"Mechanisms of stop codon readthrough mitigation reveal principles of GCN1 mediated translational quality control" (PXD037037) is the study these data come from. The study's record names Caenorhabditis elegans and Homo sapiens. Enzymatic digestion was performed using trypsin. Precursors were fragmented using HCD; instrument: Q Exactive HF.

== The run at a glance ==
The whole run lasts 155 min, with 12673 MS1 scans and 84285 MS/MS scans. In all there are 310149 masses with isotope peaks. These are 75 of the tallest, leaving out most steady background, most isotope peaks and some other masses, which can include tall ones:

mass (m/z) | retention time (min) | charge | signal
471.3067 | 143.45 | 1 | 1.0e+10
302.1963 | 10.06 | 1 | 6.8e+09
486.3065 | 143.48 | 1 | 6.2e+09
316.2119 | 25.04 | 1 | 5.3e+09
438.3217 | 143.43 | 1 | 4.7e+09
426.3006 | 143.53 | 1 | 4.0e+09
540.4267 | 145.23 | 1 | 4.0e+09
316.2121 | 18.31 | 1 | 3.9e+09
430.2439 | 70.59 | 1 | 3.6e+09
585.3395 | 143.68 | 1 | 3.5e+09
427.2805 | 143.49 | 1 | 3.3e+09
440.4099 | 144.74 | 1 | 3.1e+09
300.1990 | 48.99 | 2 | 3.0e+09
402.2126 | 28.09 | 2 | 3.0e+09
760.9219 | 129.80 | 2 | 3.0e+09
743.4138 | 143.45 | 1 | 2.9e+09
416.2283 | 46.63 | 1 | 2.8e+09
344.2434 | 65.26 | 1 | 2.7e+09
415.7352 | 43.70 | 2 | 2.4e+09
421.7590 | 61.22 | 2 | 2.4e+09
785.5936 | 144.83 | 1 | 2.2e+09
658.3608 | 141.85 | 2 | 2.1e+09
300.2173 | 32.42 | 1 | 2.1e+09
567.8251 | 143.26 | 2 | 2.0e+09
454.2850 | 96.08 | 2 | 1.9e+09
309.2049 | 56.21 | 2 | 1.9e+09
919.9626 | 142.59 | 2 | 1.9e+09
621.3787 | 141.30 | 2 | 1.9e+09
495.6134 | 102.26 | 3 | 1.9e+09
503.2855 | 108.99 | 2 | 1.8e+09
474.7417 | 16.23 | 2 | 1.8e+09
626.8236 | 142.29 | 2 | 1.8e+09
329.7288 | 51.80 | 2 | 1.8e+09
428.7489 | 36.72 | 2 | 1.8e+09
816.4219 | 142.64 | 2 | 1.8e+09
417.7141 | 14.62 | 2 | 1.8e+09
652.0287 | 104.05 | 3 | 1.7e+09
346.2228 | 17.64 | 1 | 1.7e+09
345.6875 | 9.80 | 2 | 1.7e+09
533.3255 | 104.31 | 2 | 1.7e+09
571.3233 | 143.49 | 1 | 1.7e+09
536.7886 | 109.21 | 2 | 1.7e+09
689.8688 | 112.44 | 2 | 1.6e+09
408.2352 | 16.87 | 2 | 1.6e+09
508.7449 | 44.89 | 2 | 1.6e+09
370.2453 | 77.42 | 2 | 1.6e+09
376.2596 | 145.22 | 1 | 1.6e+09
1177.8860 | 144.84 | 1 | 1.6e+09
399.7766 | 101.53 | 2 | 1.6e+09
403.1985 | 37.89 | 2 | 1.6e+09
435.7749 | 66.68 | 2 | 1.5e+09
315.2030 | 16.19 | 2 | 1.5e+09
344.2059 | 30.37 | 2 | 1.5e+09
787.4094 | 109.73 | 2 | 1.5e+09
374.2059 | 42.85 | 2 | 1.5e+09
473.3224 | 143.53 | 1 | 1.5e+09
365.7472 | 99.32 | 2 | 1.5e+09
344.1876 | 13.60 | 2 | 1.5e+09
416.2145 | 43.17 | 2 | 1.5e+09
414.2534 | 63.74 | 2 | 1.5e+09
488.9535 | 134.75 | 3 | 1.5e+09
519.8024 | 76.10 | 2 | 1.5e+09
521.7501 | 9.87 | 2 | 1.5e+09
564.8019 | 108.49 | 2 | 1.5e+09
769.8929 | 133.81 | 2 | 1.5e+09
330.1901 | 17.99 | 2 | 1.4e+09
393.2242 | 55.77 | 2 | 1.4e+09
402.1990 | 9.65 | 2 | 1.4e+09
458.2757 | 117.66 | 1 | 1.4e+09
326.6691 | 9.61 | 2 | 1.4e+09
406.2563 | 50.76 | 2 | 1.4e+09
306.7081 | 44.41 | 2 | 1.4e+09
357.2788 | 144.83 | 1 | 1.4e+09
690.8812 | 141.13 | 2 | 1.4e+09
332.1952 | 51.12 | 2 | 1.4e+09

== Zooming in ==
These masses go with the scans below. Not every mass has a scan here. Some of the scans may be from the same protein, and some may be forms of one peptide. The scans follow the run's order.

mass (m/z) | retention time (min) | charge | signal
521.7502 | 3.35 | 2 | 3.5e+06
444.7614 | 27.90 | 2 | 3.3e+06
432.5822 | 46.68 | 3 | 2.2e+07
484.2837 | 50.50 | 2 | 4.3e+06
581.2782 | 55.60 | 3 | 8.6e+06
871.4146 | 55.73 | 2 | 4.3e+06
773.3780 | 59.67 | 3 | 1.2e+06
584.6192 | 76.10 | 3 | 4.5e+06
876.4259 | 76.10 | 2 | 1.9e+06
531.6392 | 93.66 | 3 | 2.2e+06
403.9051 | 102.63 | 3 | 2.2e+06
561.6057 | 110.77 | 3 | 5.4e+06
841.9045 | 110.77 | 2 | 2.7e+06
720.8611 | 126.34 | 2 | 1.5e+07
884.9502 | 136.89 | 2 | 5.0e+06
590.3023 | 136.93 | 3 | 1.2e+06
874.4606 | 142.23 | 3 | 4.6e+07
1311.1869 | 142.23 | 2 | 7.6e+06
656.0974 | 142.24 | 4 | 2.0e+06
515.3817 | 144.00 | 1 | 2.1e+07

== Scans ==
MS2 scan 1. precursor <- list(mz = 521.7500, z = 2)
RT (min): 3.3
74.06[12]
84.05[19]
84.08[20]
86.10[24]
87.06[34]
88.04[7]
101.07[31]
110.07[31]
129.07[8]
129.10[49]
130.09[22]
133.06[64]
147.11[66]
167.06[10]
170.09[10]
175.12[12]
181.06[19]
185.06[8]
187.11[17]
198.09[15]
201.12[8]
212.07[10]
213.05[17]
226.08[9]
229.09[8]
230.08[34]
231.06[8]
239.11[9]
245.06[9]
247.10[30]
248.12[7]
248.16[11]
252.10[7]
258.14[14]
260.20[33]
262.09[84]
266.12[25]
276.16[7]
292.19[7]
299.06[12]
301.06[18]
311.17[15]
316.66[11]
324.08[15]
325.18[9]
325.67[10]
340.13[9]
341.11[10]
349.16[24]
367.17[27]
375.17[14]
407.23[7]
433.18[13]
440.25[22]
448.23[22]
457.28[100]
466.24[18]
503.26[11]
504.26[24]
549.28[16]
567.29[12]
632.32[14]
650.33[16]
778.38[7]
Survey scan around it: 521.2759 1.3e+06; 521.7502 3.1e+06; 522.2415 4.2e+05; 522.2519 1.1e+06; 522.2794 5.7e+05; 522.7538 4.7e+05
Fragment annotation: y1+ = 133.06 | y2+ = 247.10 | y3+ = 375.17 | b2+ = 129.07 | b3+ = 266.12 | b4+ = 367.17 | b5+ = 466.24 | b6+ = 567.29 | y2-H2O+ = 229.09 | y2-NH3+ = 230.08 | b3-H2O+ = 248.12 | b4-H2O+ = 349.16 | b5-H2O+ = 448.23 | b6-H2O+ = 549.28 | b7-H2O+ = 650.33 | b7-H2O++ = 325.67 | b8-H2O+ = 778.38 | a2+ = 101.07 | imm. T = 74.06 | imm. Q-NH3 = 84.05 | imm. N = 87.06 | imm. H = 110.07
Candidate peptides:
1) GAHTVTTQNN - 99%

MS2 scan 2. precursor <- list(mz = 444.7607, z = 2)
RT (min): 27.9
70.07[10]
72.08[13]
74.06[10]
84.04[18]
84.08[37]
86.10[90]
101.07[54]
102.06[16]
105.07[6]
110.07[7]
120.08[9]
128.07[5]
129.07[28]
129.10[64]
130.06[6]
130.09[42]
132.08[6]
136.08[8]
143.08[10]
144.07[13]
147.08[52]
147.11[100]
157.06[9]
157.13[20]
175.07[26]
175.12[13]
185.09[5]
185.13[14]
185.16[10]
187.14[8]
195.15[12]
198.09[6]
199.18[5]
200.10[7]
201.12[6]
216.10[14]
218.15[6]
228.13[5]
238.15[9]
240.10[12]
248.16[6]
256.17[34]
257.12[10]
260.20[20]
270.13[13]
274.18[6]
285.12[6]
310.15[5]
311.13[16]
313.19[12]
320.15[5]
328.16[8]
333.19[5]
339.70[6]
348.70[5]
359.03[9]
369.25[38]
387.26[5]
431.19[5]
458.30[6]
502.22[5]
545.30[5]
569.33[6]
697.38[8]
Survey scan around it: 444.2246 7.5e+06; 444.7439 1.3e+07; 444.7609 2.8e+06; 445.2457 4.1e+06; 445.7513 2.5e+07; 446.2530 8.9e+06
Fragment annotation: none
Candidate peptides: unknown

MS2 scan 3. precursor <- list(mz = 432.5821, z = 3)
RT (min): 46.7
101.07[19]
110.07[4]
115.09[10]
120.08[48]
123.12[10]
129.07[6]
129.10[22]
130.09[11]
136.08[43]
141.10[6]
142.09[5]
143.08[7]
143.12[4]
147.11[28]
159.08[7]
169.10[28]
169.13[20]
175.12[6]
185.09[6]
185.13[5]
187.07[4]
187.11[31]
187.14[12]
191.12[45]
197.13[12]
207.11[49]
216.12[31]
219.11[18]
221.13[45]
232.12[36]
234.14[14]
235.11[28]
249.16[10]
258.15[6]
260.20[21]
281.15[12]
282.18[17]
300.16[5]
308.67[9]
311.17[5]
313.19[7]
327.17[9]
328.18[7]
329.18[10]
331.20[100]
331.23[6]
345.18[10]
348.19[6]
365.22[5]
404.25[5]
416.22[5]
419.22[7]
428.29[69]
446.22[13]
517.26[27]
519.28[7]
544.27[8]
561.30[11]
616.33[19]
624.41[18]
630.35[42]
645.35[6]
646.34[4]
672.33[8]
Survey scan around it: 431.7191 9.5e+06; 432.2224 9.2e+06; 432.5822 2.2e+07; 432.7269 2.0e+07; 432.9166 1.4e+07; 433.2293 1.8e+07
Fragment annotation: y1+ = 147.11 | y2+ = 260.20 | y3+ = 331.23 | y4+ = 428.29 | y6+ = 624.41 | b2+ = 143.08 | b3+ = 329.18 | b4+ = 416.22 | b6+ = 544.27 | b7+ = 672.33 | y1-H2O+ = 129.10 | y1-NH3+ = 130.09 | b3-H2O+ = 311.17 | a2+ = 115.09 | imm. Q = 101.07
Candidate peptides:
1) AAK(+58.01)SAGQPVPALK - 75%

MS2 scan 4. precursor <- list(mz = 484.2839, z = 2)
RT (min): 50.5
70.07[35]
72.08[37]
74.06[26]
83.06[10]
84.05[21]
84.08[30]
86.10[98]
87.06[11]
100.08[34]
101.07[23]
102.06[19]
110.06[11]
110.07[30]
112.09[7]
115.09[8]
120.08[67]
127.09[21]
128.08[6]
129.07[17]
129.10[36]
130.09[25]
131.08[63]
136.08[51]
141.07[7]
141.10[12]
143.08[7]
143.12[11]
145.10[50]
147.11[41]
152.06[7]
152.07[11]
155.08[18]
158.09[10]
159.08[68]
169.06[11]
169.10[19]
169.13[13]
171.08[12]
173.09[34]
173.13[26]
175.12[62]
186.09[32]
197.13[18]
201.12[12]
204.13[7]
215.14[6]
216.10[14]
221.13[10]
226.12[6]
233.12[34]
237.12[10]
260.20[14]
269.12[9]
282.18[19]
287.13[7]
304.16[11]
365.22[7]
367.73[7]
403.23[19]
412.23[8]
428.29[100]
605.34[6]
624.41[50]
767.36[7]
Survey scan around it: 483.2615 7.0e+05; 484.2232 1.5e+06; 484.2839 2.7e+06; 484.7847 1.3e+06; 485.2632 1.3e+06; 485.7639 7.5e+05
Fragment annotation: y1+ = 147.11 | y2+ = 260.20 | y4+ = 428.29 | y6+ = 624.41 | b2+ = 159.08 | b3+ = 216.10 | y1-H2O+ = 129.10 | y1-NH3+ = 130.09 | b2-H2O+ = 141.07 | a2+ = 131.08 | internal PAL = 282.18 | internal PVPA = 365.22 | imm. P = 70.07 | imm. V = 72.08 | imm. Q-NH3 = 84.05 | imm. K-NH3 = 84.08 | imm. L/I = 86.10 | imm. Q = 101.07
Candidate peptides:
1) SAGQPVPALK - 99%

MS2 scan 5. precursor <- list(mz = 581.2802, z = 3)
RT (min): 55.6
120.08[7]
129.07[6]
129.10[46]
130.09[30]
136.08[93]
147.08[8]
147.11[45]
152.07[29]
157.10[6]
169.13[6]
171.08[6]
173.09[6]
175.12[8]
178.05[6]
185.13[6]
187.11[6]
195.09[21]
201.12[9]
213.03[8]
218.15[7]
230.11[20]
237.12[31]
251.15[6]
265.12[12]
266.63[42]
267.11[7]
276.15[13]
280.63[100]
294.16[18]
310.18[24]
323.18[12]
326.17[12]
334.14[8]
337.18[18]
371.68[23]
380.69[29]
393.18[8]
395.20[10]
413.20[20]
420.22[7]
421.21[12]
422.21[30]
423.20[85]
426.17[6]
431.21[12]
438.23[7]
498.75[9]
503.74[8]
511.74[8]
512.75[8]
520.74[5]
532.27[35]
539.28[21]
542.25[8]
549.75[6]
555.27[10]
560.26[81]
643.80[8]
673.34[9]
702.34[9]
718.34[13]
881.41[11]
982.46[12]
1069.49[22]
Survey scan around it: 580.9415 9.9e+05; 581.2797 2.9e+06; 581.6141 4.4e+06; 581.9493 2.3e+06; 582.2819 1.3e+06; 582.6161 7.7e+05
Fragment annotation: none
Candidate peptides: no confident match

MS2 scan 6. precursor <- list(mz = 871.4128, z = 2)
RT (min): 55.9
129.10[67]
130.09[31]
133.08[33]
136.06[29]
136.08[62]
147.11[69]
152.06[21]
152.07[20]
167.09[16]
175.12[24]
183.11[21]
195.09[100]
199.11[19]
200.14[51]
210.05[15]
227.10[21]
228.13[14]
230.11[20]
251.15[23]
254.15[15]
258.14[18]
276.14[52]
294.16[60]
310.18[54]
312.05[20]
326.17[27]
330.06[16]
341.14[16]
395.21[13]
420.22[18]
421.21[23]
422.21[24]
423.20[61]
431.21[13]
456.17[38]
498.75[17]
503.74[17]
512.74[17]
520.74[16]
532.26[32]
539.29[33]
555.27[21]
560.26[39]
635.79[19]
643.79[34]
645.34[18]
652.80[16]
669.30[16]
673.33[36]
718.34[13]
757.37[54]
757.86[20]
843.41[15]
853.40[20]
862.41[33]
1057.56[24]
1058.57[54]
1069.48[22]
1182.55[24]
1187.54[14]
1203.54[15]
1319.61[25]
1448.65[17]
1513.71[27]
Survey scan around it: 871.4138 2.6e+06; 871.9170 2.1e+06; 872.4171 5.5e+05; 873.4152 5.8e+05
Fragment annotation: none
Candidate peptides: unknown

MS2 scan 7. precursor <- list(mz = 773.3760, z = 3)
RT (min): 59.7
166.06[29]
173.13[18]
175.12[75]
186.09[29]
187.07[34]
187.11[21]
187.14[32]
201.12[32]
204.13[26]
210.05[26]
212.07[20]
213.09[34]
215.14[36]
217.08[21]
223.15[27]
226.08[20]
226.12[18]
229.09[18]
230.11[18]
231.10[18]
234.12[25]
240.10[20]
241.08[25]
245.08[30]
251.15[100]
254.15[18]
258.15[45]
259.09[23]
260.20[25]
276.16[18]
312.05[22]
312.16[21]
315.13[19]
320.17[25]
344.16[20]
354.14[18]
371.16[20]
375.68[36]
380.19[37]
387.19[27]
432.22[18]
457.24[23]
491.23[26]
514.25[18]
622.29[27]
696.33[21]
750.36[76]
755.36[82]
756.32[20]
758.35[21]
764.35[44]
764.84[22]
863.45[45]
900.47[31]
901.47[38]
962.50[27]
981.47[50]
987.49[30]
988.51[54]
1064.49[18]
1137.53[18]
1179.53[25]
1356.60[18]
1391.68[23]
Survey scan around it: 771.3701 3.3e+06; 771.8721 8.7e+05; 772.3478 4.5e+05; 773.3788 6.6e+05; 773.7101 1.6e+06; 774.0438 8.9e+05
Fragment annotation: y2+ = 276.16 | y6+ = 755.36 | y8+ = 981.47 | y8++ = 491.23 | y11+ = 1356.60 | b2+ = 251.15 | b3+ = 380.19 | b5+ = 622.29 | b6+ = 750.36 | b6++ = 375.68 | b7+ = 863.45 | b7++ = 432.22 | b8+ = 962.50 | y2-H2O+ = 258.15 | y3-H2O+ = 387.19 | y10-CH4SO+ = 1179.53 | y12-CH4SO+ = 1391.68 | a2+ = 223.15
Candidate peptides:
1) LHENQQIVIDM(+15.99)PEHNVEEK - 99%

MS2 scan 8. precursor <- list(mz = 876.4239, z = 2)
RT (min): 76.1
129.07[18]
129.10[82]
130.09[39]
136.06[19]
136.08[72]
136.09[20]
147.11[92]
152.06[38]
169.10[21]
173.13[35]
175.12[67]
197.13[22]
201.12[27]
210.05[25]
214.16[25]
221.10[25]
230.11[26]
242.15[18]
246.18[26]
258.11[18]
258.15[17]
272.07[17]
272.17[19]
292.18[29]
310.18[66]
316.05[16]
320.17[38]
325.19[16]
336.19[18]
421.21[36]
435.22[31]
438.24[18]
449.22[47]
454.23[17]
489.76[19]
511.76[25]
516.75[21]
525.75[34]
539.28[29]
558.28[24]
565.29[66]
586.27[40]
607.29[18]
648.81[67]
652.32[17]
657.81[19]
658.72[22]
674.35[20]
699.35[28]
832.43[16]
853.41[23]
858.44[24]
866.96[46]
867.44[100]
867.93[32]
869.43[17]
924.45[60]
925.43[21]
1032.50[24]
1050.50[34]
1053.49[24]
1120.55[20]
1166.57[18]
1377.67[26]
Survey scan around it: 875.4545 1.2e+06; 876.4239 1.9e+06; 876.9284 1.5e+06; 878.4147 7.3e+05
Fragment annotation: y1+ = 147.11 | y2+ = 310.18 | y3+ = 438.24 | y4+ = 539.28 | y8+ = 1053.49 | y9+ = 1166.57 | y10++ = 652.32 | b2+ = 221.10 | b3+ = 320.17 | b4+ = 449.22 | b5+ = 586.27 | b6+ = 699.35 | b9+ = 1050.50 | b9++ = 525.75 | b10++ = 607.29 | b11++ = 657.81 | y1-H2O+ = 129.10 | y1-NH3+ = 130.09 | y3-NH3+ = 421.21 | b8-H2O+ = 869.43 | b8-H2O++ = 435.22 | b9-H2O+ = 1032.50 | b9-H2O++ = 516.75 | b11-H2O++ = 648.81 | a1+ = 136.09 | a3+ = 292.18 | a5+ = 558.28 | internal LS-CO = 173.13 | internal LS = 201.12 | internal TQ = 230.11 | imm. Y = 136.08
Candidate peptides:
1) (+26.02)-HGVEHLSTYYTQYK - 85%

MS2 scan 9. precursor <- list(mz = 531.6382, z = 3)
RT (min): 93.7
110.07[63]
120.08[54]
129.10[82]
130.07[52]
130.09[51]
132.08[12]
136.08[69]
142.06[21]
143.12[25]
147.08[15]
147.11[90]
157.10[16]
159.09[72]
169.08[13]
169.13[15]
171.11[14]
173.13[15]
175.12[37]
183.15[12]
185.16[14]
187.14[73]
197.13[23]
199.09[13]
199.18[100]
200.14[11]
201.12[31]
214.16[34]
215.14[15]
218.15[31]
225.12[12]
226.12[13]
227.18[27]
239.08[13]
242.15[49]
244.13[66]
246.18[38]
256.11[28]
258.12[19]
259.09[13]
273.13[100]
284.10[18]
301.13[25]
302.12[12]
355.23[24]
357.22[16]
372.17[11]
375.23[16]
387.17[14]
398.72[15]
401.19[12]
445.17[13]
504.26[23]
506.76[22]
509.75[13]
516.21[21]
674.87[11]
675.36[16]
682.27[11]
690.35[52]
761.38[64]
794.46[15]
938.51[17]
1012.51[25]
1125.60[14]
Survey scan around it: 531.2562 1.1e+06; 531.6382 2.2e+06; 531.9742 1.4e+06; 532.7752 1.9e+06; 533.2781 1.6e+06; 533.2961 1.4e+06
Fragment annotation: y1+ = 147.11 | y2+ = 218.15 | y7++ = 398.72 | y9+ = 1012.51 | y9++ = 506.76 | y10+ = 1125.60 | b2+ = 227.18 | b3+ = 355.23 | y1-H2O+ = 129.10 | y1-NH3+ = 130.09 | y2-H2O+ = 200.14 | y2-NH3+ = 201.12 | y12-H2O++ = 674.87 | y12-NH3++ = 675.36 | a2+ = 199.18 | imm. H = 110.07
Candidate peptides:
1) ILQLISEHQAEIAK - 99%

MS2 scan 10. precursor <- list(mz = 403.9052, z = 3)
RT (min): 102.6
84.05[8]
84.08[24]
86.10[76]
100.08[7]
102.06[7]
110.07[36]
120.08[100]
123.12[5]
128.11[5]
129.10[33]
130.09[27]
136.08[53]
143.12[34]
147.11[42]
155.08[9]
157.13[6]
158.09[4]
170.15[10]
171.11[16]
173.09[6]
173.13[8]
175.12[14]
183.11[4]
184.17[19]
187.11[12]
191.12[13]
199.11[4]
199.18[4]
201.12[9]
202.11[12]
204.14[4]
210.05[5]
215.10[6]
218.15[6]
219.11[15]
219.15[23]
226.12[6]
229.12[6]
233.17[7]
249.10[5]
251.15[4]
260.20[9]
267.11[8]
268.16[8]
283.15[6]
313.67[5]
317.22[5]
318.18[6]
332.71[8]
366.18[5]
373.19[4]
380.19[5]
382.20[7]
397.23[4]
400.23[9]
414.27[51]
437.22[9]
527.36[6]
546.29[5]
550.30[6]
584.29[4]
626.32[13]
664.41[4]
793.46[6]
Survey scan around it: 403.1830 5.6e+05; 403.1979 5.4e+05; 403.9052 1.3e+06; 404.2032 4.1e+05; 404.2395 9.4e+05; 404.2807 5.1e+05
Fragment annotation: y1+ = 147.11 | y2+ = 260.20 | y3+ = 317.22 | y4+ = 414.27 | y5+ = 527.36 | y6+ = 664.41 | y6++ = 332.71 | y7+ = 793.46 | y7++ = 397.23 | b3+ = 318.18 | b5+ = 546.29 | y1-H2O+ = 129.10 | y1-NH3+ = 130.09 | a2+ = 219.15 | internal AV-CO = 143.12 | internal PG = 155.08 | internal AV = 171.11 | internal FA-CO = 191.12 | internal VE-CO = 201.12 | internal FA = 219.11 | internal VE = 229.12 | internal EH-H2O = 249.10 | internal HI = 251.15 | internal EH = 267.11 | internal IPG = 268.16 | internal VEH = 366.18 | internal EHI = 380.19 | internal AVEH = 437.22 | imm. E-H2O = 84.05 | imm. K-NH3 = 84.08 | imm. L/I = 86.10 | imm. E = 102.06 | imm. H = 110.07 | imm. F = 120.08
Candidate peptides:
1) VFAVEHIPGLK - 98%

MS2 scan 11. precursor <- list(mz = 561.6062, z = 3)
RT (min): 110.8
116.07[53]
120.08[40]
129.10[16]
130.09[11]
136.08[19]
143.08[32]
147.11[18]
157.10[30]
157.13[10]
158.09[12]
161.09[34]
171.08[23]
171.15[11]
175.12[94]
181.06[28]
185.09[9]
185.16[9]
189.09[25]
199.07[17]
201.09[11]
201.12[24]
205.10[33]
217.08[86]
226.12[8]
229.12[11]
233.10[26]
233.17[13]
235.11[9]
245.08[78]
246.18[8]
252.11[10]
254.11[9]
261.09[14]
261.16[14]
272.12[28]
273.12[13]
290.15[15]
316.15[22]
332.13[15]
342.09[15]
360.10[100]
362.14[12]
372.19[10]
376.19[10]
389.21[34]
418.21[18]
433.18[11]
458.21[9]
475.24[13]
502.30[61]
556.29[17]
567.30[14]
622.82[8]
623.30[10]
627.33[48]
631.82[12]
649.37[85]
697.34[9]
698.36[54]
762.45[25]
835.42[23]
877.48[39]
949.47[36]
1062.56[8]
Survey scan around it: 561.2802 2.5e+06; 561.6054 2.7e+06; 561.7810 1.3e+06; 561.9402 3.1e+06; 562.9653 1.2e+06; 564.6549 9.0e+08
Fragment annotation: y1+ = 175.12 | y4+ = 556.29 | y5+ = 627.33 | y6+ = 698.36 | y7+ = 835.42 | y7++ = 418.21 | y8+ = 949.47 | y8++ = 475.24 | y9+ = 1062.56 | y10++ = 567.30 | y11++ = 631.82 | y12++ = 697.34 | b2+ = 189.09 | y1-NH3+ = 158.09 | y11-H2O++ = 622.82 | y11-NH3++ = 623.30 | b2-H2O+ = 171.08 | b3-H2O+ = 272.12 | a2+ = 161.09 | internal MEA = 332.13 | internal TME = 362.14 | internal TMEA = 433.18 | imm. F = 120.08 | imm. Y = 136.08
Candidate peptides:
1) STTMEAINHAAAYFR - 99%
Looks chimeric with: DEDLFIVDR (2+), giving b2+ = 245.08 | y2+ = 290.15 | b3+ = 360.10 | y3+ = 389.21 | y4+ = 502.30 | y5+ = 649.37 | y6+ = 762.45 | y7+ = 877.48

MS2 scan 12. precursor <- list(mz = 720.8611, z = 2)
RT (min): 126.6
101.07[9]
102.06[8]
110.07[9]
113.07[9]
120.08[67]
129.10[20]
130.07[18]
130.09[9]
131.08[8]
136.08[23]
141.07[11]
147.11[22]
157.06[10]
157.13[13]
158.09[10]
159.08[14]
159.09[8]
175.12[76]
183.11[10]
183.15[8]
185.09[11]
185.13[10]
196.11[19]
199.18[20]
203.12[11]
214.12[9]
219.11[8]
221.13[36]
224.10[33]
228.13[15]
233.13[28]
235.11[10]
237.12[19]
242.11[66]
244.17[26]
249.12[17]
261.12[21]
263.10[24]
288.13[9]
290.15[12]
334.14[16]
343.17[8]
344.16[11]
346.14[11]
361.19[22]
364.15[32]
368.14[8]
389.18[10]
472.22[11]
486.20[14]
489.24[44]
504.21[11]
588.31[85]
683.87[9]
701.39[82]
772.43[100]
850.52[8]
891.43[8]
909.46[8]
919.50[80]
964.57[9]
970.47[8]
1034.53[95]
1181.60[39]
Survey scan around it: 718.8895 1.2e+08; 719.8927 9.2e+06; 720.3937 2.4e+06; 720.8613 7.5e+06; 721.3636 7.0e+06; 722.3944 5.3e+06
Fragment annotation: y1+ = 175.12 | y2+ = 290.15 | y3+ = 361.19 | y4+ = 489.24 | y5+ = 588.31 | y6+ = 701.39 | y7+ = 772.43 | y8+ = 919.50 | y9+ = 1034.53 | y10+ = 1181.60 | b2+ = 159.08 | y1-NH3+ = 158.09 | y3-H2O+ = 343.17 | y3-NH3+ = 344.16 | y4-NH3+ = 472.22 | b2-H2O+ = 141.07 | b3-H2O+ = 242.11 | b4-H2O+ = 389.18 | b5-H2O+ = 504.21 | a2+ = 131.08 | internal AI-CO = 157.13 | internal AI = 185.13 | internal FA = 219.11 | internal TF-CO = 221.13 | internal VQ = 228.13 | internal FD-CO = 235.11 | internal TF = 249.12 | internal FD = 263.10 | internal DFA = 334.14 | internal TFD-H2O = 346.14 | internal TFD = 364.15 | imm. Q = 101.07 | imm. F = 120.08
Candidate peptides:
1) GTTFDFAIVQADR - 99%

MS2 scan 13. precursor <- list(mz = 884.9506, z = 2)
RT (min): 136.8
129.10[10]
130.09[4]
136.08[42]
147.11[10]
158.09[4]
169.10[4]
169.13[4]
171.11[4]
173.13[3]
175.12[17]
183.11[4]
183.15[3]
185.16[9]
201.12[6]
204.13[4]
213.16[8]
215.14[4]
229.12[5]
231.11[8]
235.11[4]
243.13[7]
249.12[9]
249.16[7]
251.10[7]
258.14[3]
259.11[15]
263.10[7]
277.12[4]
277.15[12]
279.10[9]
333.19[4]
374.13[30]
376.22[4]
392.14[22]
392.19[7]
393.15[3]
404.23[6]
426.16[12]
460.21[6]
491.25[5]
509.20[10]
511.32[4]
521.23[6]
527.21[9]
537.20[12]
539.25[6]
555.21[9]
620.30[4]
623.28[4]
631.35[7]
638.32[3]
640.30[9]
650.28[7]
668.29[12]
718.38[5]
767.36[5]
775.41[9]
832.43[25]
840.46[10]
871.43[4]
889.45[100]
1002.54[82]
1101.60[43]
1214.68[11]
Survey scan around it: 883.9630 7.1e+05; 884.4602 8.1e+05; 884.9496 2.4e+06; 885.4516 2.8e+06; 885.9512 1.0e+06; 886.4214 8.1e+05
Fragment annotation: y1+ = 175.12 | y3+ = 333.19 | y4+ = 404.23 | y7+ = 631.35 | y8+ = 718.38 | y9+ = 775.41 | y10+ = 832.43 | y11+ = 889.45 | y12+ = 1002.54 | y13+ = 1101.60 | y14+ = 1214.68 | b2+ = 277.12 | b4+ = 555.21 | b5+ = 668.29 | b6+ = 767.36 | y1-NH3+ = 158.09 | y11-H2O+ = 871.43 | b2-H2O+ = 259.11 | b3-H2O+ = 374.13 | b4-H2O+ = 537.20 | b5-H2O+ = 650.28 | a2+ = 249.12 | a4+ = 527.21 | a5+ = 640.30 | internal IG = 171.11 | internal LV-CO = 185.16 | internal LV = 213.16 | internal FD-CO = 235.11 | internal DY-CO = 251.10 | internal FD = 263.10 | internal YL = 277.15 | internal DY = 279.10 | internal YLV = 376.22 | internal FDY = 426.16 | internal DYLV = 491.25 | internal FDYL = 539.25 | imm. Y = 136.08
Candidate peptides:
1) EFDYLVIGGGSGGIASAR - 99%

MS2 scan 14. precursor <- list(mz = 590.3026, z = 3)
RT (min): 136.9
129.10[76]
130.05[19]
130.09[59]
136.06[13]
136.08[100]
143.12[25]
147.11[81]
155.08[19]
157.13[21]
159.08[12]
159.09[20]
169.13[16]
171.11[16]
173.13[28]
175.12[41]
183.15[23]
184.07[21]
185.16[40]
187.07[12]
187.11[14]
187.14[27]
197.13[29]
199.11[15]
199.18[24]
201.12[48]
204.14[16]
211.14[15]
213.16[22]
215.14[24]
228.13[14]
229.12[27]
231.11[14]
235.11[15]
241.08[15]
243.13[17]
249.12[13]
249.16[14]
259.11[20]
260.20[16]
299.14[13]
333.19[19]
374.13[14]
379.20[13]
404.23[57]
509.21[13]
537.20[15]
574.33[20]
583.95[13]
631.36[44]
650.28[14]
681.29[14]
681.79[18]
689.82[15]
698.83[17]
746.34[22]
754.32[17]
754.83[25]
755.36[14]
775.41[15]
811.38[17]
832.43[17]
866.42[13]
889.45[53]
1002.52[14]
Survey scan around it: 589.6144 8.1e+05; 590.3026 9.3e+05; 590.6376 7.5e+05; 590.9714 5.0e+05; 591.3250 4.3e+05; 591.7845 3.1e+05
Same neutral mass as scan 13, in a different charge state and at about the same time. The peaks in common include scan 13's y1+, y3+, y4+, y7+, y9+, y10+ and y11+.
Fragment annotation: y1+ = 175.12 | y3+ = 333.19 | y4+ = 404.23 | y6+ = 574.33 | y7+ = 631.36 | y9+ = 775.41 | y10+ = 832.43 | y11+ = 889.45 | y9-H2O++ = 379.20 | b2-H2O+ = 259.11 | b3-H2O+ = 374.13 | b4-H2O+ = 537.20 | b5-H2O+ = 650.28 | a2+ = 249.12 | internal IGG = 228.13 | imm. Y = 136.08
Candidate peptides:
1) EFDYLVIGGGSGGIASAR - 99%

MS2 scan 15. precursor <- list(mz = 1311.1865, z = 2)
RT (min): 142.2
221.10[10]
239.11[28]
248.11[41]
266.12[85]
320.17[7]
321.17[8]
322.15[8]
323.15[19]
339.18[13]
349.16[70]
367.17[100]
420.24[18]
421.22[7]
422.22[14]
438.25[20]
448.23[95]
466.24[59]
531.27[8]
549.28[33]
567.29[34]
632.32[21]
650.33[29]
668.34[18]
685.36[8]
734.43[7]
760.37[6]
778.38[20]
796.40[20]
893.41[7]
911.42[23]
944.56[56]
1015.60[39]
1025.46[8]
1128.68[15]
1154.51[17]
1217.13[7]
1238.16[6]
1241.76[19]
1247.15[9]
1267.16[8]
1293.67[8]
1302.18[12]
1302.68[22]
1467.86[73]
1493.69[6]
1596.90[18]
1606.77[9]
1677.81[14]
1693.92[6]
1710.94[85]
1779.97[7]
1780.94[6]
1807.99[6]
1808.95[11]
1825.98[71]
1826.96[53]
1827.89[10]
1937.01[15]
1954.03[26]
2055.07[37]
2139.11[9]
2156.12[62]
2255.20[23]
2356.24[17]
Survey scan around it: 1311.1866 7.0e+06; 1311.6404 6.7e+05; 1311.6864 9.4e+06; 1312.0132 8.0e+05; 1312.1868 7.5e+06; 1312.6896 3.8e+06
Compared with scan 1, this peptide measures about 1578.87 Da heavier. Shared peaks include scan 1's b3+, b4+, b5+ and b6+. Moved by the same mass: that scan's y2+ to 1825.98 (y16+ here), y3+ to 1954.03 (y17+ here).
Fragment annotation: y6+ = 734.43 | y8+ = 944.56 | y9+ = 1015.60 | y10+ = 1128.68 | y11+ = 1241.76 | y13+ = 1467.86 | y14+ = 1596.90 | y15+ = 1710.94 | y16+ = 1825.98 | y17+ = 1954.03 | y18+ = 2055.07 | y19+ = 2156.12 | y20+ = 2255.20 | y21+ = 2356.24 | y22++ = 1247.15 | b3+ = 266.12 | b4+ = 367.17 | b5+ = 466.24 | b6+ = 567.29 | b7+ = 668.34 | b8+ = 796.40 | b9+ = 911.42 | b10+ = 1025.46 | b11+ = 1154.51 | b14+ = 1493.69 | b15+ = 1606.77 | b16+ = 1677.81 | b22++ = 1217.13 | y15-NH3+ = 1693.92 | y16-NH3+ = 1808.95 | y17-NH3+ = 1937.01 | y19-NH3+ = 2139.11 | y22-H2O++ = 1238.16 | b3-H2O+ = 248.11 | b4-H2O+ = 349.16 | b5-H2O+ = 448.23 | b6-H2O+ = 549.28 | b7-H2O+ = 650.33 | b8-H2O+ = 778.38 | b9-H2O+ = 893.41 | a4+ = 339.18 | a5+ = 438.25 | prec-H2O++ = 1302.18 | prec-NH3++ = 1302.68 | internal HT-H2O = 221.10 | internal HT = 239.11
Candidate peptides:
1) GAHTVTTQN(+0.98)NEPELLAPLRFEIVA - 99%

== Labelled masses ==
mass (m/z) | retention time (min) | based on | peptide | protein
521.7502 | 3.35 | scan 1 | GAHTVTTQNN | rpl-21
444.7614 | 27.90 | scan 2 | no label | -
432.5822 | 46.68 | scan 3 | AAK(+58.01)SAGQPVPALK (uncertain) | rpl-21, if the peptide is right
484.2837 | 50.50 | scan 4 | SAGQPVPALK | rpl-21
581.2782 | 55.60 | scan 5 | no label | -
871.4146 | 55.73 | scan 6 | no label | -
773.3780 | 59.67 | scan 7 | LHENQQIVIDM(+15.99)PEHNVEEK | ctps-1
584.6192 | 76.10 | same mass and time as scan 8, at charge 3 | (+26.02)-HGVEHLSTYYTQYK | rpl-21
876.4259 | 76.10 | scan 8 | (+26.02)-HGVEHLSTYYTQYK | rpl-21
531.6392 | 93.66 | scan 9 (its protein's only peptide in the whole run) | ILQLISEHQAEIAK | mlt-3 (rests on one peptide)
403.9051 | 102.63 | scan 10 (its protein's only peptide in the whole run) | VFAVEHIPGLK | CHK kinase-like domain-containing protein (Q7YXH1) (rests on one peptide)
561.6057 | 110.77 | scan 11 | STTMEAINHAAAYFR | B0252.5
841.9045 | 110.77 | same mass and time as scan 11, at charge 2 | STTMEAINHAAAYFR | B0252.5
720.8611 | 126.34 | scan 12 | GTTFDFAIVQADR | C16C10.4
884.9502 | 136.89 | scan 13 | EFDYLVIGGGSGGIASAR | gsr-1
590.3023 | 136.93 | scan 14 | EFDYLVIGGGSGGIASAR | gsr-1
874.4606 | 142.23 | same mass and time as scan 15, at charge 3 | GAHTVTTQN(+0.98)NEPELLAPLRFEIVA | rpl-21
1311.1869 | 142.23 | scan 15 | GAHTVTTQN(+0.98)NEPELLAPLRFEIVA | rpl-21
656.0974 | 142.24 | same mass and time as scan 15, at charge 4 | GAHTVTTQN(+0.98)NEPELLAPLRFEIVA | rpl-21
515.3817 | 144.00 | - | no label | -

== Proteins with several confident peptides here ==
- Scans 1, 4, 8 and 15: 4 peptides of Large ribosomal subunit protein eL21 (rpl-21, P34334). These scans cover residues 22-35, 121-130 and 138-161 of its 161 residues. Scan 3 may belong here too.